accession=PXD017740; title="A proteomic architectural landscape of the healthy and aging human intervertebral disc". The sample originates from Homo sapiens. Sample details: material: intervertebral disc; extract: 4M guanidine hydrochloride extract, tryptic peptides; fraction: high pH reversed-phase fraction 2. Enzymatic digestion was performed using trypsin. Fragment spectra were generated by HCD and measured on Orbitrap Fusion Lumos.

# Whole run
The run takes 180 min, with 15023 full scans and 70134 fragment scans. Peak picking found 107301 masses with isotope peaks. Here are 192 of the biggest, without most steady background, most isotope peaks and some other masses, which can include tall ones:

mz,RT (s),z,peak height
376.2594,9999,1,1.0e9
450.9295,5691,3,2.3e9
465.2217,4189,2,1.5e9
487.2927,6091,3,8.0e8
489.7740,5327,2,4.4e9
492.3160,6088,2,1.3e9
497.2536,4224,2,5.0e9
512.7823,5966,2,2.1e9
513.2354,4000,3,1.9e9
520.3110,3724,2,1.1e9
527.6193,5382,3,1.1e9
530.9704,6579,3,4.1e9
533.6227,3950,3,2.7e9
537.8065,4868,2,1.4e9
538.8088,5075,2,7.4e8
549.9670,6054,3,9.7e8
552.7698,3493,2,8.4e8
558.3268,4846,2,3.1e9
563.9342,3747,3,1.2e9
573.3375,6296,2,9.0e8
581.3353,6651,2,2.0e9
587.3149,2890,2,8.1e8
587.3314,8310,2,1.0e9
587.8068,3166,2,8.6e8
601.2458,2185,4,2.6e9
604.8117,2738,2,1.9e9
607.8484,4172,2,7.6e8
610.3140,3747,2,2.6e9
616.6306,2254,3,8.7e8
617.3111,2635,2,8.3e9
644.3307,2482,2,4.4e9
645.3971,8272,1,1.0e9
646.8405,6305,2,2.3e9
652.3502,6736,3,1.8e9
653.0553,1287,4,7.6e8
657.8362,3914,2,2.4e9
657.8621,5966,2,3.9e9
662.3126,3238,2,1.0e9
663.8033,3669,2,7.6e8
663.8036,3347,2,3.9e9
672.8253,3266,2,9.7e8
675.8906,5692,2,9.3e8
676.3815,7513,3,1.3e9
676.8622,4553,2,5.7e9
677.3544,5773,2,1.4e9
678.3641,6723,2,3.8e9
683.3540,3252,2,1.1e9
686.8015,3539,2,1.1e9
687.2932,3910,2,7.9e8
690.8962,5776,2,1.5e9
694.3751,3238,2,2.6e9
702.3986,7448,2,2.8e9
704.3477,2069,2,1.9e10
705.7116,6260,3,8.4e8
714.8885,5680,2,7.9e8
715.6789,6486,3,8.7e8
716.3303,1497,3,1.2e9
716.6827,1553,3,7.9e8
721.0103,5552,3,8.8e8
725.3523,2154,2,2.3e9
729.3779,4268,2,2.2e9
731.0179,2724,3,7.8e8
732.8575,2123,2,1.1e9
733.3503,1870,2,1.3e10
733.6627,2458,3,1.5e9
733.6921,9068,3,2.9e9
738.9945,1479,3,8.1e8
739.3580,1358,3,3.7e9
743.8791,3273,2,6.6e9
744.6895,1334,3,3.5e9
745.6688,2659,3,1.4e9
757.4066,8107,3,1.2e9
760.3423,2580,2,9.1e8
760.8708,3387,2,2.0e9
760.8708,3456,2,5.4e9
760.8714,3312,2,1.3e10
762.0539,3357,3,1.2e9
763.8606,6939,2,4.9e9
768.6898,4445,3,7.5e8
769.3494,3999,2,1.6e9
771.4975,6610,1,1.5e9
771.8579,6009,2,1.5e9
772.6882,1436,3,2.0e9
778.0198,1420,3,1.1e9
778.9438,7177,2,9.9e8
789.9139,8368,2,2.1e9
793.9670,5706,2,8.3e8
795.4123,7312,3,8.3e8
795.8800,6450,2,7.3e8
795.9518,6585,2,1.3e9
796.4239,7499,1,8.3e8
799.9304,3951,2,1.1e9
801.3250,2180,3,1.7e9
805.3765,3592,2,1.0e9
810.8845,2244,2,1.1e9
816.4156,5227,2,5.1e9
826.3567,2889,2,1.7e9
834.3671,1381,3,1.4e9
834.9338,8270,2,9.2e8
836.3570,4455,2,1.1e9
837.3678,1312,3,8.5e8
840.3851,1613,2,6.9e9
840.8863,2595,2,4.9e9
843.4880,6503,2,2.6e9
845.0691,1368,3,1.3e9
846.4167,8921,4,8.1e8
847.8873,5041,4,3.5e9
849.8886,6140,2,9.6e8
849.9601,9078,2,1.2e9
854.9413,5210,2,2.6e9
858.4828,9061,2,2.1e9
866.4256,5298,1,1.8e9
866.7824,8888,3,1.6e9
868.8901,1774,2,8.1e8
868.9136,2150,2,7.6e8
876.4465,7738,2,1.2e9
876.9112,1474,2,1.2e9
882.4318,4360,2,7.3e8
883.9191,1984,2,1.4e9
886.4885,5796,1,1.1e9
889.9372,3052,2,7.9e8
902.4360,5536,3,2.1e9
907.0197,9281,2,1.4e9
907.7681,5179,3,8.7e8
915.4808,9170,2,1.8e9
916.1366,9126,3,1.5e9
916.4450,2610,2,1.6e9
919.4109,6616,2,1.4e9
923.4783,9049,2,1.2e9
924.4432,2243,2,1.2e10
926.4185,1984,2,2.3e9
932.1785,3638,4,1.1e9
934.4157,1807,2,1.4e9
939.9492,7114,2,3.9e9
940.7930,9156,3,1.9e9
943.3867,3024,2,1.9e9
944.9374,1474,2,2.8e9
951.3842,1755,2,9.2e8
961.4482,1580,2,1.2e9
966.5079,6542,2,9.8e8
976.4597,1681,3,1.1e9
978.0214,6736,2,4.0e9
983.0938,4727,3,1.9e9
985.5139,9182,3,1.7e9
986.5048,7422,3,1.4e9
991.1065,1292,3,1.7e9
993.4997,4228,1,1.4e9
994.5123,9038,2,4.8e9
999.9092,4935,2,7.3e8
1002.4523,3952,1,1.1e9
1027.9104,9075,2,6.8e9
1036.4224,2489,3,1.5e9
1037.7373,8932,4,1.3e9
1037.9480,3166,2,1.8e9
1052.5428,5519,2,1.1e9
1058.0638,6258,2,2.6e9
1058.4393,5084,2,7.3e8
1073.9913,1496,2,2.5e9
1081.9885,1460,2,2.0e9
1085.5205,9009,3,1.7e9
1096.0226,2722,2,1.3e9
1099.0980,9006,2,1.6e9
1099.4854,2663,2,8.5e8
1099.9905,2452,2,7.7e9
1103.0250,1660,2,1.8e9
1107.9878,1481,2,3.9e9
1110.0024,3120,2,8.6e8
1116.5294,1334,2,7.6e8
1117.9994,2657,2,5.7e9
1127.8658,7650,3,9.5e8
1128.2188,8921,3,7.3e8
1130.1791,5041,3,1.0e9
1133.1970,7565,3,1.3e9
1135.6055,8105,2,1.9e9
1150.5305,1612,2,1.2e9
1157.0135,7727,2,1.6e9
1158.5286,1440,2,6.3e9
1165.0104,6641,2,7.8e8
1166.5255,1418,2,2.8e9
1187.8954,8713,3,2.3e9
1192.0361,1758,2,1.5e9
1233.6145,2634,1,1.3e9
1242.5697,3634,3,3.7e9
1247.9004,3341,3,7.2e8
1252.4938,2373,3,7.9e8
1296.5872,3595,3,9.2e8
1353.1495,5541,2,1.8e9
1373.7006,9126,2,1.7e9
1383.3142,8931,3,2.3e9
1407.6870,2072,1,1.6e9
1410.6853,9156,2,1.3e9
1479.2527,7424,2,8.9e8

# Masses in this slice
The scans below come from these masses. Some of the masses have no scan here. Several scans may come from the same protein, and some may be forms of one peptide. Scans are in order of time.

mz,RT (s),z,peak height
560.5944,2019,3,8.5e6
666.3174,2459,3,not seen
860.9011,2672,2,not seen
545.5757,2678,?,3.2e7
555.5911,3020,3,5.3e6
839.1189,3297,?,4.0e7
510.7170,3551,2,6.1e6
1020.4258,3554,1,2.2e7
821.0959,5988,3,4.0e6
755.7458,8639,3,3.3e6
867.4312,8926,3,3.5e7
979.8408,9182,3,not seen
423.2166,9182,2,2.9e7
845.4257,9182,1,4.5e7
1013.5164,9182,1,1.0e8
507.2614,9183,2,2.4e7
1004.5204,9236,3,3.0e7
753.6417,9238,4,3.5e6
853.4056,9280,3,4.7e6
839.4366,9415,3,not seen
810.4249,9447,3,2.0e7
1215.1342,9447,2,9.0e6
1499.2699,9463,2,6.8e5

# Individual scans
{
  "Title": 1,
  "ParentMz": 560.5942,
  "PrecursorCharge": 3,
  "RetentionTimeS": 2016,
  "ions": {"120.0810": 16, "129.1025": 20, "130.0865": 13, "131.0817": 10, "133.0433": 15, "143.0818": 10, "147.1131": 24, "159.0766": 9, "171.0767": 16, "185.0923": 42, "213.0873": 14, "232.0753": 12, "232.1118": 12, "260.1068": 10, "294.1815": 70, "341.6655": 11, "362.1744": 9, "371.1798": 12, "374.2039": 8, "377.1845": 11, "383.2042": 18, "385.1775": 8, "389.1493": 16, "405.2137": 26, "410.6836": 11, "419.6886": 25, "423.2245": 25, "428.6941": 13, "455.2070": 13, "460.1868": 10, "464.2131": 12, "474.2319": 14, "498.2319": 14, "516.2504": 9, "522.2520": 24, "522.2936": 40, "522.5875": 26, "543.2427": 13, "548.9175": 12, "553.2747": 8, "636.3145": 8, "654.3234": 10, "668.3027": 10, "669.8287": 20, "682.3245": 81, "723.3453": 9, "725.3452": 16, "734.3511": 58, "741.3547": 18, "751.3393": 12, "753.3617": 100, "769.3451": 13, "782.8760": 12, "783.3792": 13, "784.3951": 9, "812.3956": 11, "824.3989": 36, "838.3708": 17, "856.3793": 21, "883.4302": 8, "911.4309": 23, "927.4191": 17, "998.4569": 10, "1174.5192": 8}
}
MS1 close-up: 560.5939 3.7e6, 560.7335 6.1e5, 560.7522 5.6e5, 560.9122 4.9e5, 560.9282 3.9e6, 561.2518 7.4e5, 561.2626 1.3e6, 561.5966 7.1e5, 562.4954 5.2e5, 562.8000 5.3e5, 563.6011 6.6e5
Suggested sequence: DPERP[+15.9949]GTSAAC[+57.0215]VEFK
Conf.: 75%
Ion assignments: 753.3617 (y6), 682.3245 (y5), 294.1815 (y2), 734.3511 (y13 2+), 185.0923 (a2), 522.2936 (y4), 824.3989 (y7), 522.5875 (y14 3+ M+1), 405.2137 (y3-H2O), 423.2245 (y3), 419.6886 (b8-H2O 2+), 147.1131 (y1), 522.2520 (y14 3+), 911.4309 (y8), 856.3793 (b8), 669.8287 (y12 2+), 129.1025 (y1-H2O), 383.2042 (internal PER), 741.3547 (a7), 927.4191 (b9), 838.3708 (b8-H2O), 171.0767 (internal P[+15.9949]G), 725.3452 (y13-H2O 2+), 389.1493 (internal C[+57.0215]VE), 120.0810 (Imm-F), 133.0433 (Imm-C(cam)), 498.2319 (b4), 213.0873 (b2), 769.3451 (b7), 455.2070 (b9-H2O 2+), 783.3792 (y14 2+ M+1), 130.0865 (y1-NH3), 428.6941 (b8 2+), 464.2131 (b9 2+), 751.3393 (b7-H2O), 232.0753 (internal AC[+57.0215]), 232.1118 (internal C[+57.0215]V-CO), 782.8760 (y14 2+), 341.6655 (y5 2+), 377.1845 (y6 2+), 654.3234 (internal PERP[+15.9949]GT), 668.3027 (b6), 998.4569 (b10), 460.1868 (internal AC[+57.0215]VE), 260.1068 (internal C[+57.0215]V), 131.0817 (internal GT-CO), 143.0818 (internal AA), 159.0766 (internal GT), 385.1775 (b7 2+), 553.2747 (internal PERP[+15.9949]G)

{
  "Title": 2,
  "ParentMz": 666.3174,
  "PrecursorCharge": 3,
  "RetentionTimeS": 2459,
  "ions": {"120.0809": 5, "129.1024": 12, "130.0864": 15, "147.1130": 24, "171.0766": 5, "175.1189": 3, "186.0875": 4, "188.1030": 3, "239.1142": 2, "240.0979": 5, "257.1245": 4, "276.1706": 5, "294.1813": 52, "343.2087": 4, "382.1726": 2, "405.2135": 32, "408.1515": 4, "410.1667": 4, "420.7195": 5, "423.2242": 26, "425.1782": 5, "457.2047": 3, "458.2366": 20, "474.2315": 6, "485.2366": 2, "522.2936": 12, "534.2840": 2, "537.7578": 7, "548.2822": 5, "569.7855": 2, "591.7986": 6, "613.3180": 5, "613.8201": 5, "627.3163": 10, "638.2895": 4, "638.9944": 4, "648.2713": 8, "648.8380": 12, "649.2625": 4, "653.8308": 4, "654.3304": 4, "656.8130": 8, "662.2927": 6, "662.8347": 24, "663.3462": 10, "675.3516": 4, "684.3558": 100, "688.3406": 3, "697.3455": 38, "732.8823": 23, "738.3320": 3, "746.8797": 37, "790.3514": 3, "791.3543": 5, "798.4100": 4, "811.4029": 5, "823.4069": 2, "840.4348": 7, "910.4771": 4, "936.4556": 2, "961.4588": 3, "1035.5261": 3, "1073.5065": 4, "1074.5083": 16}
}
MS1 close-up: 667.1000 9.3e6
Suggested sequence: SVRDPERPGTSAAC[+47.9847]VEFK
Conf.: 90%
Ion assignments: 294.1813 (y2), 405.2135 (y3-H2O), 423.2242 (y3), 147.1130 (y1), 662.8347 (b13 2+), 458.2366 (b4), 130.0864 (y1-NH3), 129.1024 (y1-H2O), 522.2936 (y4), 627.3163 (b12 2+), 840.4348 (b7), 591.7986 (b11 2+), 276.1706 (y2-H2O), 420.7195 (b7 2+), 548.2822 (b10 2+), 120.0809 (Imm-F), 343.2087 (b3), 654.3304 (b13-H2O 2+ M+1), 653.8308 (b13-H2O 2+), 738.3320 (b14 2+), 823.4069 (b7-NH3), 485.2366 (internal PGTSAA)

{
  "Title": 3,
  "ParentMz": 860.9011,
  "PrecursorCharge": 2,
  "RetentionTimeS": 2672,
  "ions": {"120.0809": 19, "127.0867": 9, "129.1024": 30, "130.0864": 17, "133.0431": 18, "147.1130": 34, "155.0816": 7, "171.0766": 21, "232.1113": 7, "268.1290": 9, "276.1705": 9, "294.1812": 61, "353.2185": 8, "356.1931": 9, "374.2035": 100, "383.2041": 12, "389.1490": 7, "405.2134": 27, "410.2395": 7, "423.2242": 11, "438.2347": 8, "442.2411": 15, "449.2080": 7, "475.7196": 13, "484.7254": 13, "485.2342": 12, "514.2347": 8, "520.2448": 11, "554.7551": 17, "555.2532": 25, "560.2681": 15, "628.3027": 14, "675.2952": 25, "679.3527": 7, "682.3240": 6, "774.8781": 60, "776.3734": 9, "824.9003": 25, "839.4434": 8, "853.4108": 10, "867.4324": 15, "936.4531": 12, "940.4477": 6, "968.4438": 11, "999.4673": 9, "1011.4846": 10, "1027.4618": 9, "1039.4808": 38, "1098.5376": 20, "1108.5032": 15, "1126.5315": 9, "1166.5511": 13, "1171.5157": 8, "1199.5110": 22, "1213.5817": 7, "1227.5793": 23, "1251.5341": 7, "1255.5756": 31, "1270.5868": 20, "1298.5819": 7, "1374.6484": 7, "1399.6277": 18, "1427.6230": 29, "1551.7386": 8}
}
Against scan 2, this peptide measures about 276.14 Da lighter. Recurring here: scan 2's y1, y2 and y3.
Suggested sequence: [+57.0215]-DPERPGTSAAC[+57.0215]VEFK
Conf.: 80%
Alternative assignments: D[+57.0215]PERPGTSAAC[+57.0215]VEFK (5%)
Localization is not certain.
Ion assignments (best match): 294.1812 (y2), 774.8781 (y14 2+), 1039.4808 (b10), 147.1130 (y1), 129.1024 (y1-H2O), 1427.6230 (b13), 405.2134 (y3-H2O), 555.2532 (b4), 1199.5110 (b11), 1270.5868 (a12), 120.0809 (Imm-F), 1399.6277 (a13), 133.0431 (Imm-C(cam)), 130.0864 (y1-NH3), 1166.5511 (y11), 484.7254 (b9 2+), 475.7196 (b9-H2O 2+), 485.2342 (internal PGTSAA), 383.2041 (internal PER), 520.2448 (b10 2+), 423.2242 (y3), 968.4438 (b9), 1011.4846 (a10), 276.1705 (y2-H2O), 1171.5157 (a11), 1298.5819 (b12), 449.2080 (b8 2+), 389.1490 (internal C[+57.0215]VE), 682.3240 (y5), 940.4477 (a9)

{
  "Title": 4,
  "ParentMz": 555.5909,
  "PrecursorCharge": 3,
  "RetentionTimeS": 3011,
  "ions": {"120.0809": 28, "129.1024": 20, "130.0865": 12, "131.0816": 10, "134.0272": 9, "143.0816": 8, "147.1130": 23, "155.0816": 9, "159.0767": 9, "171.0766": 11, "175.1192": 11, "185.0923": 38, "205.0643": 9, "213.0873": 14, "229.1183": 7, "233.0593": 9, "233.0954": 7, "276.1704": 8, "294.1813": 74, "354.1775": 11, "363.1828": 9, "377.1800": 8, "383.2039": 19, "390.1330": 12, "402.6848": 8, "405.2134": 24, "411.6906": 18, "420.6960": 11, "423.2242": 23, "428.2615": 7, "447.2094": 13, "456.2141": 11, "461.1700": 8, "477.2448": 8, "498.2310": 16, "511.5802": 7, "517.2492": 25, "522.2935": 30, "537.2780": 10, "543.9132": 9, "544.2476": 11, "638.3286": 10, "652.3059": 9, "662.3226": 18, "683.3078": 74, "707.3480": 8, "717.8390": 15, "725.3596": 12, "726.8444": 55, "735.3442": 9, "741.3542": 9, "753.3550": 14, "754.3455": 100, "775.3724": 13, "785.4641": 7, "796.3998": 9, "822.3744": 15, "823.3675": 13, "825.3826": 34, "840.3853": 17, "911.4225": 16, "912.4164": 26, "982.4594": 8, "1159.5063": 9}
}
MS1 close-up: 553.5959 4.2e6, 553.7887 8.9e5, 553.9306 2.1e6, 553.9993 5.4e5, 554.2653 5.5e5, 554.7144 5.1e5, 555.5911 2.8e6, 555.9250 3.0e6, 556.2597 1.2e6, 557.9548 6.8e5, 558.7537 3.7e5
Suggested sequence: no confident match

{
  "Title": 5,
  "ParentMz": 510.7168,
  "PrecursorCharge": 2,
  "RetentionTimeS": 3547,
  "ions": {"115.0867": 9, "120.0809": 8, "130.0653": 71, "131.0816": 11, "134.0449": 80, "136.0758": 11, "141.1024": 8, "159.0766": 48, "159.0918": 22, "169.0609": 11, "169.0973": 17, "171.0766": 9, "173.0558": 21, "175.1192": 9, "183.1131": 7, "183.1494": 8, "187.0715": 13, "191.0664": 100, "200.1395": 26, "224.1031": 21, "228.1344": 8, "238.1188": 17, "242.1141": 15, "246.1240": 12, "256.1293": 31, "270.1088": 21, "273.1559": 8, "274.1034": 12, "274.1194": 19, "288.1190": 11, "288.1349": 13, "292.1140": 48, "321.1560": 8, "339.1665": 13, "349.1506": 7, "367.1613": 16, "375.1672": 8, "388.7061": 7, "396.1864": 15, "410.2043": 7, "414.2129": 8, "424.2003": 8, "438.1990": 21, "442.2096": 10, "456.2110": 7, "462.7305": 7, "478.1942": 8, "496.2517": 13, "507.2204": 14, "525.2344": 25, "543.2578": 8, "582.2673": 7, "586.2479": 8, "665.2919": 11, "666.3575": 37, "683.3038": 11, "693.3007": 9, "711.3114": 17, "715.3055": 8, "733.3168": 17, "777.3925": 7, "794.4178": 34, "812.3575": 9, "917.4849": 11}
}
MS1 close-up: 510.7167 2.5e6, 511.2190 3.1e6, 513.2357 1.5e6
Suggested sequence: EGTPASWTGD
Conf.: 99%
Ion assignments: 191.0664 (y2), 134.0449 (y1), 159.0766 (a2), 292.1140 (y3), 256.1293 (internal GTP), 525.2344 (b6-H2O), 159.0918 (Imm-W), 270.1088 (b3-H2O), 173.0558 (y2-H2O), 438.1990 (b5-H2O), 274.1194 (internal SW), 238.1188 (internal GTP-H2O), 711.3114 (b7-H2O), 169.0973 (internal PA), 733.3168 (y7), 367.1613 (b4-H2O), 187.0715 (b2), 288.1349 (internal WT), 246.1240 (internal SW-CO), 274.1034 (y3-H2O), 169.0609 (b2-H2O), 288.1190 (b3), 442.2096 (internal PASW), 812.3575 (b8-H2O), 478.1942 (y4), 141.1024 (internal PA-CO), 543.2578 (internal PASWT), 375.1672 (internal SWT), 715.3055 (y7-H2O), 456.2110 (b5)

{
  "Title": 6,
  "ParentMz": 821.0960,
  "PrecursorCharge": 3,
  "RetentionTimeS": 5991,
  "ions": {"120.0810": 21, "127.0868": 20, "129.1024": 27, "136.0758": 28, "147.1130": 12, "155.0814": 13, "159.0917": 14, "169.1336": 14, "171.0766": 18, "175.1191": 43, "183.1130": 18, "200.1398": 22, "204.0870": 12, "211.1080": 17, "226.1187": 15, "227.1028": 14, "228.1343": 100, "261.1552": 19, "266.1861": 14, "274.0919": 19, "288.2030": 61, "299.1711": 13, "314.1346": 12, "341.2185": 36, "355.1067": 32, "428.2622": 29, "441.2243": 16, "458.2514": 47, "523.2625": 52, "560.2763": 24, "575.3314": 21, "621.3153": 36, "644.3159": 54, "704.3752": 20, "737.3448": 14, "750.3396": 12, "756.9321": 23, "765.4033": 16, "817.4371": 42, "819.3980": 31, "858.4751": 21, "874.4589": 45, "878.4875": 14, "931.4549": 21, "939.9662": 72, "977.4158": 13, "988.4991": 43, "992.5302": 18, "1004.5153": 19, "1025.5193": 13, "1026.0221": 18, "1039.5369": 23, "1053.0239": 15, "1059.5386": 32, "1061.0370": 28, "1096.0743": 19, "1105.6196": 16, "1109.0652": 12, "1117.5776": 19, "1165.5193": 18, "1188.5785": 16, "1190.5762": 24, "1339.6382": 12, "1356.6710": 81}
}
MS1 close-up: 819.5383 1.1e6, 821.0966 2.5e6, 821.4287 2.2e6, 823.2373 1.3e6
Suggested sequence: INLAK[+43.0058]PRPGDPAEANGPVYPWR
Conf.: 90%
Ion assignments: 228.1343 (b2), 1356.6710 (y12), 939.9662 (y17 2+), 523.2625 (internal PRPGD), 458.2514 (y3), 874.4589 (y7), 175.1191 (y1), 988.4991 (y8), 817.4371 (y6), 621.3153 (y4), 341.2185 (b3), 1059.5386 (y9), 136.0758 (Imm-Y), 1061.0370 (y19 2+), 200.1398 (a2), 931.4549 (y17-NH3 2+), 127.0868 (internal PG-CO), 1117.5776 (y20 2+), 1026.0221 (y18 2+ M+1), 211.1080 (b2-NH3), 441.2243 (y3-NH3), 1105.6196 (b10), 1188.5785 (y10), 159.0917 (Imm-W), 299.1711 (internal NLA), 155.0814 (internal PG), 1025.5193 (y18 2+), 1339.6382 (y12-NH3), 1109.0652 (y20-NH3 2+)

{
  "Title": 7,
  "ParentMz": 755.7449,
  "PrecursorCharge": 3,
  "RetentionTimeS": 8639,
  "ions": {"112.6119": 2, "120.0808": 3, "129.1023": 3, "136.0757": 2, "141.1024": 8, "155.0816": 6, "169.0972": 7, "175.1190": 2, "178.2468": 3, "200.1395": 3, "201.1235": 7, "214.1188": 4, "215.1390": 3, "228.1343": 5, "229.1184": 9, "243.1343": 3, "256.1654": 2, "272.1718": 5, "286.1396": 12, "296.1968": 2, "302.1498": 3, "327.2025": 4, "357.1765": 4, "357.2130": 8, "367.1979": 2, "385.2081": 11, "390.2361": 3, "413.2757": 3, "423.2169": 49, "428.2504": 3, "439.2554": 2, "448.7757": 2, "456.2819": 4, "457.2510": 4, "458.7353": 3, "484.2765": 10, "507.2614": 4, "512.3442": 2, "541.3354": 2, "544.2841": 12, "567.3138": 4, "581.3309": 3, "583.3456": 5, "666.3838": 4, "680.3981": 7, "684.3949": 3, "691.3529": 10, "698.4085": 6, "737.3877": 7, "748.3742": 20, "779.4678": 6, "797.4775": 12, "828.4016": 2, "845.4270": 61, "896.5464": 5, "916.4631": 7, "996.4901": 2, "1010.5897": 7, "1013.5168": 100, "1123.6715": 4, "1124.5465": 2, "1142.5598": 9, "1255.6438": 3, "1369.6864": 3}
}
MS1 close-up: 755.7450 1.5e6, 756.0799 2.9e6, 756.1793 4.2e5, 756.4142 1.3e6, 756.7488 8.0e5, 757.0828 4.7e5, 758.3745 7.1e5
Suggested sequence: VEGVVVTLVNLEPAPGFSANPR
Conf.: 99%
Ion assignments: 1013.5168 (y10), 845.4270 (y8), 423.2169 (y8 2+), 748.3742 (y7), 544.2841 (y5), 797.4775 (b8), 286.1396 (b3), 385.2081 (b4), 484.2765 (b5), 691.3529 (y6), 1142.5598 (y11), 229.1184 (b2), 141.1024 (internal PA-CO), 357.2130 (a4), 201.1235 (a2), 169.0972 (internal PA), 1010.5897 (b10), 916.4631 (y9), 779.4678 (b8-H2O), 155.0816 (internal PG), 896.5464 (b9), 583.3456 (b6), 272.1718 (y2), 228.1343 (internal NL), 1123.6715 (b11), 214.1188 (internal VN), 357.1765 (internal NLE), 457.2510 (y4), 666.3838 (b7-H2O), 456.2819 (a5), 327.2025 (internal LVN), 507.2614 (y10 2+), 684.3949 (b7), 413.2757 (internal VVTL), 200.1395 (internal NL-CO), 458.7353 (y9 2+), 1255.6438 (y12), 428.2504 (internal TLVN), 243.1343 (internal LE), 1369.6864 (y13), 215.1390 (internal TL), 120.0808 (Imm-F), 302.1498 (internal PGF), 1124.5465 (y11-H2O), 175.1190 (y1), 828.4016 (y8-NH3), 367.1979 (b4-H2O), 996.4901 (y10-NH3), 256.1654 (internal GVV)

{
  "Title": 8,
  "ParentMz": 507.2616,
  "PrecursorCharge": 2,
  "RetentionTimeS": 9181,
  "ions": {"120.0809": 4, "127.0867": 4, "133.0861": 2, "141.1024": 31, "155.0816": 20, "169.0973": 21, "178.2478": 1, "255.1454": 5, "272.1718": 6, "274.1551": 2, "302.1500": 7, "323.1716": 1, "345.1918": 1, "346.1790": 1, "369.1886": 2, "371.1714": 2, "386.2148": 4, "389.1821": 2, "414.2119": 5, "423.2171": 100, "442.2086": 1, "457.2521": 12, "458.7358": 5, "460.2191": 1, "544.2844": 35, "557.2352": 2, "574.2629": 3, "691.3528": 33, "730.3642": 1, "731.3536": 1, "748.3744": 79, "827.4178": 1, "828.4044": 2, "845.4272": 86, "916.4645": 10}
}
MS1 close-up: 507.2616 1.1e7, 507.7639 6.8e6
Compared with scan 7, the neutral mass is about 1251.70 Da lighter. Recurring here: that scan's y4, y5, y6, y7, y8, y8 2+, y9 and y9 2+.
Suggested sequence: PAPGFSANPR
Conf.: 99%
Ion assignments: 423.2171 (y8 2+), 845.4272 (y8), 748.3744 (y7), 544.2844 (y5), 691.3528 (y6), 141.1024 (a2), 169.0973 (b2), 155.0816 (internal PG), 457.2521 (y4), 916.4645 (y9), 302.1500 (internal PGF), 272.1718 (y2), 458.7358 (y9 2+), 414.2119 (y8-H2O 2+), 255.1454 (y2-NH3), 386.2148 (y3), 127.0867 (internal PG-CO), 120.0809 (Imm-F), 574.2629 (internal PGFSAN), 389.1821 (internal PGFS), 369.1886 (y3-NH3), 828.4044 (y8-NH3), 730.3642 (y7-H2O), 346.1790 (y6 2+), 460.2191 (internal PGFSA), 827.4178 (y8-H2O), 323.1716 (b4), 731.3536 (y7-NH3)

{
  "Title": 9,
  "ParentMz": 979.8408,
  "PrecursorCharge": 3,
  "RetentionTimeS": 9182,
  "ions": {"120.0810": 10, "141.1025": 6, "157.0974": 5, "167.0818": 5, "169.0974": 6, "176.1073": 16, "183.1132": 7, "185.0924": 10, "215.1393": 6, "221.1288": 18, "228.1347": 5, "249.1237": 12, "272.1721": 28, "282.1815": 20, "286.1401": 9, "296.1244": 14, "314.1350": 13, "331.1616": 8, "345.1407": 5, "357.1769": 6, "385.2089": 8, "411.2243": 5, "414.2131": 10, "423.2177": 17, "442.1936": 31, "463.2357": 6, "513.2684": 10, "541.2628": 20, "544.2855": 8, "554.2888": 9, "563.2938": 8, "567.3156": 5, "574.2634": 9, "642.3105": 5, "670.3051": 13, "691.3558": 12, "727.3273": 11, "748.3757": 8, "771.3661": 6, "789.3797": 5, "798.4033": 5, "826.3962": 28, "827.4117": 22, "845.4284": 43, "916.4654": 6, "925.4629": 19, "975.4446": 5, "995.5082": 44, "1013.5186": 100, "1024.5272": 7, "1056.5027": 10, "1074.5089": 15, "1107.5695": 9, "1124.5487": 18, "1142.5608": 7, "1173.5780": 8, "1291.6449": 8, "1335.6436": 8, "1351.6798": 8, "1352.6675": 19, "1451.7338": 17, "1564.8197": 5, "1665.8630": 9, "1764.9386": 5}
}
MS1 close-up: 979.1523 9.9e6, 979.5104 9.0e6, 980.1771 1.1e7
Against scan 7, this peptide measures about 672.29 Da heavier. Shared peaks include that scan's y5, y6, y7, y8, y8 2+, y9, y10 and y11.
Suggested sequence: FTPSEQVEGVVVTLVN[-17.0265]LEPAPGFSANPR
Conf.: 75%
Ion assignments: 1013.5186 (y10), 995.5082 (y10-H2O), 845.4284 (y8), 442.1936 (internal PSEQ), 272.1721 (y2), 827.4117 (y8-H2O), 541.2628 (internal PSEQV), 1352.6675 (y13), 1124.5487 (y11-H2O), 221.1288 (a2), 423.2177 (y8 2+), 1451.7338 (y14), 1074.5089 (b10), 296.1244 (internal PSE-H2O), 314.1350 (internal PSE), 670.3051 (internal PSEQVE), 249.1237 (b2), 691.3558 (y6), 185.0924 (internal PS), 120.0810 (Imm-F), 1056.5027 (b10-H2O), 414.2131 (y8-H2O 2+), 286.1401 (internal TPS), 574.2634 (internal PGFSAN), 1665.8630 (y16), 544.2855 (y5), 1335.6436 (y13-NH3), 385.2089 (internal VEGV), 748.3757 (y7), 1173.5780 (b11), 1142.5608 (y11), 215.1393 (internal TL), 169.0974 (internal PA), 916.4654 (y9), 357.1769 (internal EQV), 141.1025 (internal PA-CO), 771.3661 (b7-H2O), 157.0974 (internal GV), 228.1347 (internal QV), 1764.9386 (y17), 167.0818 (internal PS-H2O), 975.4446 (b9), 789.3797 (b7), 345.1407 (internal SEQ), 1564.8197 (y15), 411.2243 (internal TLVN[-17.0265])

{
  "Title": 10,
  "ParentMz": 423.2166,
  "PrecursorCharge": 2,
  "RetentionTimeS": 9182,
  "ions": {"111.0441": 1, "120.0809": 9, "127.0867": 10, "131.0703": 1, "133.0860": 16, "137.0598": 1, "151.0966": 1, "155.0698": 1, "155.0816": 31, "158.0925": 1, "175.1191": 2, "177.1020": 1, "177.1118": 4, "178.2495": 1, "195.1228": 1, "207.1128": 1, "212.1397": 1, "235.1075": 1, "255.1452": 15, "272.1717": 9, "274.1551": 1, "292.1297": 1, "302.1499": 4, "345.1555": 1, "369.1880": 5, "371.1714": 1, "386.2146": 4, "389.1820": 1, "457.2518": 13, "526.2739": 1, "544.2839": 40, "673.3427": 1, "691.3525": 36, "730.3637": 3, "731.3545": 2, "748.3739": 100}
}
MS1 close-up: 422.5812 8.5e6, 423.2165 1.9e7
Relative to scan 8, this peptide measures about 168.09 Da lighter. The two peak together, so the shorter may have broken off the longer in the ion source. Recurring here: scan 8's y2, y3, y4, y5, y6 and y7. Moved by the same mass: scan 8's b4 to 155.0816 (b2 here).
Suggested sequence: PGFSANPR
Conf.: 99%
Ion assignments: 748.3739 (y7), 544.2839 (y5), 691.3525 (y6), 155.0816 (b2), 255.1452 (y2-NH3), 457.2518 (y4), 127.0867 (a2), 120.0809 (Imm-F), 272.1717 (y2), 369.1880 (y3-NH3), 302.1499 (b3), 386.2146 (y3), 730.3637 (y7-H2O), 731.3545 (y7-NH3), 175.1191 (y1), 526.2739 (y5-H2O), 371.1714 (b4-H2O), 292.1297 (internal GFS), 389.1820 (b4), 673.3427 (y6-H2O), 274.1551 (a3), 235.1075 (internal FS), 207.1128 (internal FS-CO), 158.0925 (y1-NH3)

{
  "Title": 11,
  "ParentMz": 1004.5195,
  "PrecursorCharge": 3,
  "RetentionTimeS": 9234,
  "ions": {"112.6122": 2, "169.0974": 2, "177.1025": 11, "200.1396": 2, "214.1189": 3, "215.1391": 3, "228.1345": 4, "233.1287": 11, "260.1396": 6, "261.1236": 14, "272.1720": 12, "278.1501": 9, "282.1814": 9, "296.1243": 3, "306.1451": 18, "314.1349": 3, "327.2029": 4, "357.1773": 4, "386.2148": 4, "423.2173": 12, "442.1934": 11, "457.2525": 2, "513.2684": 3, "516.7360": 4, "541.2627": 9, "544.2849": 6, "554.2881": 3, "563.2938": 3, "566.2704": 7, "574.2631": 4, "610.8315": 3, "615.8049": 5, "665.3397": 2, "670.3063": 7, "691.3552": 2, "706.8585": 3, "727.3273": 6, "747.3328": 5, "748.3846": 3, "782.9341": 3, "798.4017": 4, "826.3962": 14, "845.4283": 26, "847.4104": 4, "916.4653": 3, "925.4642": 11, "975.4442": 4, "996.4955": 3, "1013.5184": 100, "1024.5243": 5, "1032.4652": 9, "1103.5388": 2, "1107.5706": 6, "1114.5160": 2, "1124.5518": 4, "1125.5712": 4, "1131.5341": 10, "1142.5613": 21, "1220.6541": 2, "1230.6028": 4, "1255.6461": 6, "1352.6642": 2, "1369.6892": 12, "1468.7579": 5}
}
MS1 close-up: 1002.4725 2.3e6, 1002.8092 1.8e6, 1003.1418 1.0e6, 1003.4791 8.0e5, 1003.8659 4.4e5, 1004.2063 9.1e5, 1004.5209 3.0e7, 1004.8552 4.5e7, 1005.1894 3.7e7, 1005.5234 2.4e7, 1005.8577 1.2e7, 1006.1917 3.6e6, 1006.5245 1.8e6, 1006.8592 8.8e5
Against scan 7, the neutral mass is about 746.32 Da heavier. The peaks in common include scan 7's y6, y8, y8 2+, y9, y10, y11, y12 and y13. Shifted by that mass: that scan's b2 to 975.4442 (b8 here), b3 to 1032.4652 (b9 here), b4 to 1131.5341 (b10 here), b5 to 1230.6028 (b11 here).
Suggested sequence: [+57.0215]-FTPSEQVEGVVVTLVNLEPAPGFSANPR
Conf.: 70%
Ion assignments: 1013.5184 (y10), 845.4283 (y8), 1142.5613 (y11), 306.1451 (b2), 272.1720 (y2), 1369.6892 (y13), 423.2173 (y8 2+), 442.1934 (internal PSEQ), 177.1025 (a1), 1131.5341 (b10), 278.1501 (a2), 541.2627 (internal PSEQV), 1032.4652 (b9), 670.3063 (internal PSEQVE), 1255.6461 (y12), 544.2849 (y5), 1468.7579 (y14), 747.3328 (b6), 357.1773 (internal EQV), 975.4442 (b8), 386.2148 (y3), 228.1345 (internal QV), 1230.6028 (b11), 327.2029 (internal LVN), 574.2631 (internal PGFSAN), 1124.5518 (y11-H2O), 916.4653 (y9), 215.1391 (internal TL), 214.1189 (internal VN), 314.1349 (internal PSE), 996.4955 (y10-NH3), 296.1243 (internal PSE-H2O), 691.3552 (y6), 200.1396 (internal QV-CO), 457.2525 (y4), 169.0974 (internal PA), 1103.5388 (a10), 1114.5160 (b10-NH3), 1352.6642 (y13-NH3)

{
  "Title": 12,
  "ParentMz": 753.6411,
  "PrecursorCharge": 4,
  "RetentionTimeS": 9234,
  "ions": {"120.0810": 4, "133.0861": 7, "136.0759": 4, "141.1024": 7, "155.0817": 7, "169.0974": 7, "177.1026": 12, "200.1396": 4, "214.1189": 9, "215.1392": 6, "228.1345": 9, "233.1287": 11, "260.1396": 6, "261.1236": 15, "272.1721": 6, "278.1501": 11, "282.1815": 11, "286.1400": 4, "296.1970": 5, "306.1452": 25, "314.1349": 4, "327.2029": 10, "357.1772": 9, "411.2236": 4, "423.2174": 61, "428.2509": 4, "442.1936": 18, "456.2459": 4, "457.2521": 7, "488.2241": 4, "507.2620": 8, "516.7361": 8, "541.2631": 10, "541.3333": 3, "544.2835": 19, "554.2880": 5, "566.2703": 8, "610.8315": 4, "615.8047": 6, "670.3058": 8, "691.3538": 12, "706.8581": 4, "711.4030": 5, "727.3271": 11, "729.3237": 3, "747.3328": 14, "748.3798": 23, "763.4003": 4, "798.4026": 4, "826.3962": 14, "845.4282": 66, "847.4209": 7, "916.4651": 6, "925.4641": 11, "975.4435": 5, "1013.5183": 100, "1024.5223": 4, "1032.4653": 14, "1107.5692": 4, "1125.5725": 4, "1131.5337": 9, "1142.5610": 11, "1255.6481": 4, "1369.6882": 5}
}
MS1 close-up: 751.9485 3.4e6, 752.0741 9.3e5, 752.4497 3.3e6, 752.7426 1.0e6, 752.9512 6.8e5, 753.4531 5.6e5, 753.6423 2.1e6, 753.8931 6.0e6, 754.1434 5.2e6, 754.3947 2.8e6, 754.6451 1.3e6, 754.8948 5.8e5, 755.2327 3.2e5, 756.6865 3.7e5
Relative to scan 7, the neutral mass is about 746.32 Da heavier. The peaks in common include that scan's y8, y8 2+, y9, y10, y10 2+, y11, y12 and y13. Moved by the same mass: scan 7's b2 to 975.4435 (b8 here), b3 to 1032.4653 (b9 here), b4 to 1131.5337 (b10 here).
Suggested sequence: [+57.0215]-FTPSEQVEGVVVTLVNLEPAPGFSANPR
Conf.: 70%
Ion assignments: 1013.5183 (y10), 845.4282 (y8), 423.2174 (y8 2+), 306.1452 (b2), 748.3798 (y7), 544.2835 (y5), 442.1936 (internal PSEQ), 1032.4653 (b9), 747.3328 (b6), 177.1026 (a1), 691.3538 (y6), 278.1501 (a2), 1142.5610 (y11), 327.2029 (internal LVN), 541.2631 (internal PSEQV), 1131.5337 (b10), 228.1345 (internal QV), 214.1189 (internal VN), 357.1772 (internal EQV), 507.2620 (y10 2+), 670.3058 (internal PSEQVE), 169.0974 (internal PA), 155.0817 (internal PG), 141.1024 (internal PA-CO), 457.2521 (y4), 272.1721 (y2), 916.4651 (y9), 215.1392 (internal TL), 975.4435 (b8), 1369.6882 (y13), 120.0810 (Imm-F), 456.2459 (internal VNLE), 428.2509 (internal TLVN), 200.1396 (internal QV-CO), 286.1400 (internal TPS), 314.1349 (internal PSE), 411.2236 (internal LEPA), 1255.6481 (y12), 729.3237 (b6-H2O)

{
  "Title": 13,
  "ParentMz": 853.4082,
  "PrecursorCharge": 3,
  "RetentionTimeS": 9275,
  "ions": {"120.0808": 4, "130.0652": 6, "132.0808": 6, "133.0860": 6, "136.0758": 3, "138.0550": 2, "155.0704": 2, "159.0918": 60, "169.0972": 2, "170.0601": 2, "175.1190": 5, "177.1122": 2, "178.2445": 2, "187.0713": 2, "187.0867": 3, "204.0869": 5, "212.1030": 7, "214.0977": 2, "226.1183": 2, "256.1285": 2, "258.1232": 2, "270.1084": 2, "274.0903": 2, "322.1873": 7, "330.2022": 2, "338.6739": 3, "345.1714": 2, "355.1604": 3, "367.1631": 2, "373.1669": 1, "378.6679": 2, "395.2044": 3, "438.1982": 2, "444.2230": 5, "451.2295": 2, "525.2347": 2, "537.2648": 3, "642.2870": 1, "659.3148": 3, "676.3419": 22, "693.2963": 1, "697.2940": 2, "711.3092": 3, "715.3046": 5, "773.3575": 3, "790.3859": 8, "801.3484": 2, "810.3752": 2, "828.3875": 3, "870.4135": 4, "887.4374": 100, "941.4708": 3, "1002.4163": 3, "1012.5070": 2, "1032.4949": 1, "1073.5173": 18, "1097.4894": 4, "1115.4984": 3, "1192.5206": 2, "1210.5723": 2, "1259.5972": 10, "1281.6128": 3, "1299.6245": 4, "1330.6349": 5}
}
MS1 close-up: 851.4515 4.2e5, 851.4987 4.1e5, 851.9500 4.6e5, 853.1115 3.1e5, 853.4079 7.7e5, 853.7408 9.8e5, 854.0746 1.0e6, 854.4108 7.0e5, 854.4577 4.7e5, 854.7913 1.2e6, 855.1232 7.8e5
Suggested sequence: EGTPASWTGDLLAWWPNPQEFR
Conf.: 99%
Ion assignments: 887.4374 (y7), 159.0918 (Imm-W), 676.3419 (y5), 1073.5173 (y8), 1259.5972 (y9), 790.3859 (y6), 212.1030 (internal PN), 322.1873 (y2), 1330.6349 (y10), 175.1190 (y1), 444.2230 (y7 2+), 1097.4894 (b11-H2O), 870.4135 (y7-NH3), 120.0808 (Imm-F), 1299.6245 (b13), 1115.4984 (b11), 338.6739 (y5 2+), 1281.6128 (b13-H2O), 355.1604 (internal PQE), 1002.4163 (b10), 659.3148 (y5-NH3), 537.2648 (y8 2+), 773.3575 (y6-NH3), 711.3092 (b7-H2O), 345.1714 (internal WW-CO), 258.1232 (internal AW), 438.1982 (b5-H2O), 226.1183 (y3 2+), 256.1285 (internal GTP), 525.2347 (b6-H2O), 451.2295 (y3), 1210.5723 (b12-H2O), 270.1084 (b3-H2O), 169.0972 (internal PA), 187.0713 (b2), 367.1631 (b4-H2O), 373.1669 (internal WW)

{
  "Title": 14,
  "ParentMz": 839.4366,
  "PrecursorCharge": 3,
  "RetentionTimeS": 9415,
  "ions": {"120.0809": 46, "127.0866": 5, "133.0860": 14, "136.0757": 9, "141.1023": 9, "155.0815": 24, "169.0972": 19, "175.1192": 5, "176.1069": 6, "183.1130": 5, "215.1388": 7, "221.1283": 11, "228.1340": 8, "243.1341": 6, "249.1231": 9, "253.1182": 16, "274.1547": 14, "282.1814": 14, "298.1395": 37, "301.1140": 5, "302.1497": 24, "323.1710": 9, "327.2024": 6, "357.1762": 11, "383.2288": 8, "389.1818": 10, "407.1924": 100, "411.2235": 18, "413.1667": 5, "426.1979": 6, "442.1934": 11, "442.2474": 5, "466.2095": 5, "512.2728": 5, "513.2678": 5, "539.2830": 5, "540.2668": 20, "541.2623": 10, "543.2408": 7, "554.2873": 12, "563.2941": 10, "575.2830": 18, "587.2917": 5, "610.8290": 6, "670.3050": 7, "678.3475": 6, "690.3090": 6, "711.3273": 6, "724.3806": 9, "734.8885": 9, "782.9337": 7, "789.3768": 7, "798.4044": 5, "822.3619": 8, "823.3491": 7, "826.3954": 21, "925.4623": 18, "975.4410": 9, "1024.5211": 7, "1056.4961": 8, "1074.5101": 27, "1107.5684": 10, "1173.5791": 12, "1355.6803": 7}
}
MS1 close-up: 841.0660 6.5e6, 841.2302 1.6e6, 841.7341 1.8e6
Suggested sequence: FTPSEQVEGVVVTLVNLEPAPGFS
Conf.: 90%
Ion assignments: 407.1924 (y4), 120.0809 (Imm-F), 298.1395 (internal EPA), 1074.5101 (b10), 302.1497 (internal PGF), 575.2830 (y6), 411.2235 (internal LEPA), 253.1182 (y2), 1173.5791 (b11), 357.1762 (internal EQV), 221.1283 (a2), 442.1934 (internal PSEQ), 389.1818 (y4-H2O), 541.2623 (internal PSEQV), 724.3806 (y21 3+), 249.1231 (b2), 323.1710 (internal PAPG), 975.4410 (b9), 1056.4961 (b10-H2O), 789.3768 (b7), 670.3050 (internal PSEQVE), 1355.6803 (b13-H2O), 327.2024 (internal LVN), 690.3090 (b6)

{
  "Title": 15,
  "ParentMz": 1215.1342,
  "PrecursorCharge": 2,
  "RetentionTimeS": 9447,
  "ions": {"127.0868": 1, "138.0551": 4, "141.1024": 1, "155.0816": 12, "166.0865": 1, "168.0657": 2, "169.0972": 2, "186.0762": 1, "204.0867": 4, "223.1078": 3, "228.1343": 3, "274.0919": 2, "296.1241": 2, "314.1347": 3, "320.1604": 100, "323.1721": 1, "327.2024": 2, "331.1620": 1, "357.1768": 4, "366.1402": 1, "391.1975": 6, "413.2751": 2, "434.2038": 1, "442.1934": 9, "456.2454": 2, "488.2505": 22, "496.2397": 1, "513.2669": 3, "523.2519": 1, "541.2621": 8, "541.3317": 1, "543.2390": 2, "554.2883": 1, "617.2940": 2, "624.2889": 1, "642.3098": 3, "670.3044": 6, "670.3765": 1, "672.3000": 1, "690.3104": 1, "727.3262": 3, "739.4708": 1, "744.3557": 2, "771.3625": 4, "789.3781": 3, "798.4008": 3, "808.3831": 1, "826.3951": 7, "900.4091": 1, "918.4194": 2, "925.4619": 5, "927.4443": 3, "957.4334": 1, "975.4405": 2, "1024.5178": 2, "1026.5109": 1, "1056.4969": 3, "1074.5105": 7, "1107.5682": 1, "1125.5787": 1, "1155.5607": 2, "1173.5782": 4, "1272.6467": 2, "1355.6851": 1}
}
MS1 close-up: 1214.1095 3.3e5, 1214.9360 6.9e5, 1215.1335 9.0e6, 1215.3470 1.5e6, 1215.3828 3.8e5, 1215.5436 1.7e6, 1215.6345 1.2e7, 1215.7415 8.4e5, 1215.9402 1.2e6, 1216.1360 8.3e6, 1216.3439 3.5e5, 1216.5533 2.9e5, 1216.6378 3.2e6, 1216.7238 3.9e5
Compared with scan 14, this peptide measures about 87.03 Da lighter. Shared peaks include scan 14's b6, b7, b9, b10 and b11. Shifted by that mass: that scan's y2 to 166.0865 (y1 here), y4 to 320.1604 (y3 here), y6 to 488.2505 (y5 here).
Suggested sequence: FTPSEQVEGVVVTLVNLEPAPGF
Conf.: 99%
Ion assignments: 320.1604 (y3), 488.2505 (y5), 155.0816 (internal PG), 442.1934 (internal PSEQ), 541.2621 (internal PSEQV), 1074.5105 (b10), 391.1975 (y4), 670.3044 (internal PSEQVE), 1173.5782 (b11), 357.1768 (internal EQV), 771.3625 (b7-H2O), 1056.4969 (b10-H2O), 223.1078 (y2), 789.3781 (b7), 228.1343 (internal QV), 314.1347 (internal PSE), 169.0972 (internal PA), 617.2940 (y6), 975.4405 (b9), 296.1241 (internal PSE-H2O), 327.2024 (internal LVN), 918.4194 (b8), 1272.6467 (b12), 1155.5607 (b11-H2O), 413.2751 (internal VVTL), 456.2454 (internal VNLE), 672.3000 (b6-H2O), 141.1024 (internal PA-CO), 900.4091 (b8-H2O), 127.0868 (internal PG-CO), 323.1721 (internal PAPG), 690.3104 (b6), 957.4334 (b9-H2O), 1355.6851 (b13-H2O), 166.0865 (y1)

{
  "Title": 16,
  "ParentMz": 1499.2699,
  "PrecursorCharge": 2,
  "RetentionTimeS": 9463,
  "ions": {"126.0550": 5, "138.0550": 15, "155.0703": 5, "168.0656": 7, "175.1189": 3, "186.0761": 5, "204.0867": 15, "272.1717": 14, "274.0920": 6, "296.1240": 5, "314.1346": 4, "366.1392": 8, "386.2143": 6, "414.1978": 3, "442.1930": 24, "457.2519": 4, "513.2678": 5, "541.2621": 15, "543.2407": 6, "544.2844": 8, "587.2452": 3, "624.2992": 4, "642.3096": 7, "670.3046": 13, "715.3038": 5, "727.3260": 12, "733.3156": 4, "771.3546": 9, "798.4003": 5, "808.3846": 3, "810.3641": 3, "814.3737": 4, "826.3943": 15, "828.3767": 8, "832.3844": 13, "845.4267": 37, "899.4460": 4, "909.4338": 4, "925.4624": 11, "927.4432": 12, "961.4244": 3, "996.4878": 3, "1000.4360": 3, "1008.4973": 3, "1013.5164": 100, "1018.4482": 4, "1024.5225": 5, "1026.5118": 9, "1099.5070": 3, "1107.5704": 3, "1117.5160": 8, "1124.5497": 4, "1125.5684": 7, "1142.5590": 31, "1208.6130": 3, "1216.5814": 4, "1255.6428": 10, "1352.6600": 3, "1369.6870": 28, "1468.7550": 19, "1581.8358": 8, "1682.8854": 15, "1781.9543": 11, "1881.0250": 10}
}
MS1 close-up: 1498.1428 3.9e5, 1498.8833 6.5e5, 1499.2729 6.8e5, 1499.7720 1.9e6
Against scan 7, the neutral mass is about 732.31 Da heavier. Shared peaks include that scan's y2, y4, y5, y8, y10, y11, y12 and y13. Shifted by that mass: scan 7's b2 to 961.4244 (b8 here), b3 to 1018.4482 (b9 here), b4 to 1117.5160 (b10 here), b5 to 1216.5814 (b11 here).
Suggested sequence: [+43.0058]-FTPSEQVEGVVVTLVNLEPAPGFSANPR
Conf.: 55%
Ion assignments: 1013.5164 (y10), 845.4267 (y8), 1142.5590 (y11), 1369.6870 (y13), 442.1930 (internal PSEQ), 1468.7550 (y14), 541.2621 (internal PSEQV), 1682.8854 (y16), 272.1717 (y2), 670.3046 (internal PSEQVE), 832.3844 (b7), 1781.9543 (y17), 1255.6428 (y12), 1881.0250 (y18), 1581.8358 (y15), 1117.5160 (b10), 544.2844 (y5), 386.2143 (y3), 296.1240 (internal PSE-H2O), 715.3038 (b6-H2O), 1018.4482 (b9), 814.3737 (b7-H2O), 1124.5497 (y11-H2O), 733.3156 (b6), 314.1346 (internal PSE), 1216.5814 (b11), 457.2519 (y4), 996.4878 (y10-NH3), 175.1189 (y1), 1000.4360 (b9-H2O), 1352.6600 (y13-NH3), 1099.5070 (b10-H2O), 414.1978 (internal QVEG), 587.2452 (b5-H2O), 961.4244 (b8)

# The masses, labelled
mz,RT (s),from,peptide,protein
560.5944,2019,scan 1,DPERP[+15.9949]GTSAAC[+57.0215]VEFK (uncertain),"CILP2, if the peptide is right"
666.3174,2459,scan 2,SVRDPERPGTSAAC[+47.9847]VEFK,CILP2
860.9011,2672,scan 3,[+57.0215]-DPERPGTSAAC[+57.0215]VEFK (site uncertain),CILP2
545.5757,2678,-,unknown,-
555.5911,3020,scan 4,unknown,-
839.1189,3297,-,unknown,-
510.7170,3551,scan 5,EGTPASWTGD,CILP2
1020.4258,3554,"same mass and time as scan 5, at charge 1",EGTPASWTGD,CILP2
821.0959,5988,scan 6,INLAK[+43.0058]PRPGDPAEANGPVYPWR,CILP2
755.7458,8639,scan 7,VEGVVVTLVNLEPAPGFSANPR,CILP2
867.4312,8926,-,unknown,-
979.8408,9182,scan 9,FTPSEQVEGVVVTLVN[-17.0265]LEPAPGFSANPR (uncertain),"CILP2, if the peptide is right"
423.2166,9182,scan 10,PGFSANPR,CILP2
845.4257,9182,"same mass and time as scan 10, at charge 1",PGFSANPR,CILP2
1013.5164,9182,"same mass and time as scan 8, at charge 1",PAPGFSANPR,CILP2
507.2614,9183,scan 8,PAPGFSANPR,CILP2
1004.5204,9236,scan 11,[+57.0215]-FTPSEQVEGVVVTLVNLEPAPGFSANPR (uncertain),"CILP2, if the peptide is right"
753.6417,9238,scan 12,[+57.0215]-FTPSEQVEGVVVTLVNLEPAPGFSANPR (uncertain),"CILP2, if the peptide is right"
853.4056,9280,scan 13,EGTPASWTGDLLAWWPNPQEFR,CILP2
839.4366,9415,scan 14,FTPSEQVEGVVVTLVNLEPAPGFS,CILP2
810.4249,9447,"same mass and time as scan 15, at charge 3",FTPSEQVEGVVVTLVNLEPAPGF,CILP2
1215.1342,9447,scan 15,FTPSEQVEGVVVTLVNLEPAPGF,CILP2
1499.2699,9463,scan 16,[+43.0058]-FTPSEQVEGVVVTLVNLEPAPGFSANPR (uncertain),"CILP2, if the peptide is right"

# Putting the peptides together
- Scans 2, 3, 5, 6, 7, 8, 10, 13, 14 and 15: 10 peptides of Cartilage intermediate layer protein 2 (CILP2, Q8IUL8). These scans cover residues 749-776, 861-882, 916-937 and 977-994 of its 1156 residues. Scans 1, 9, 11, 12 and 16 may belong here too.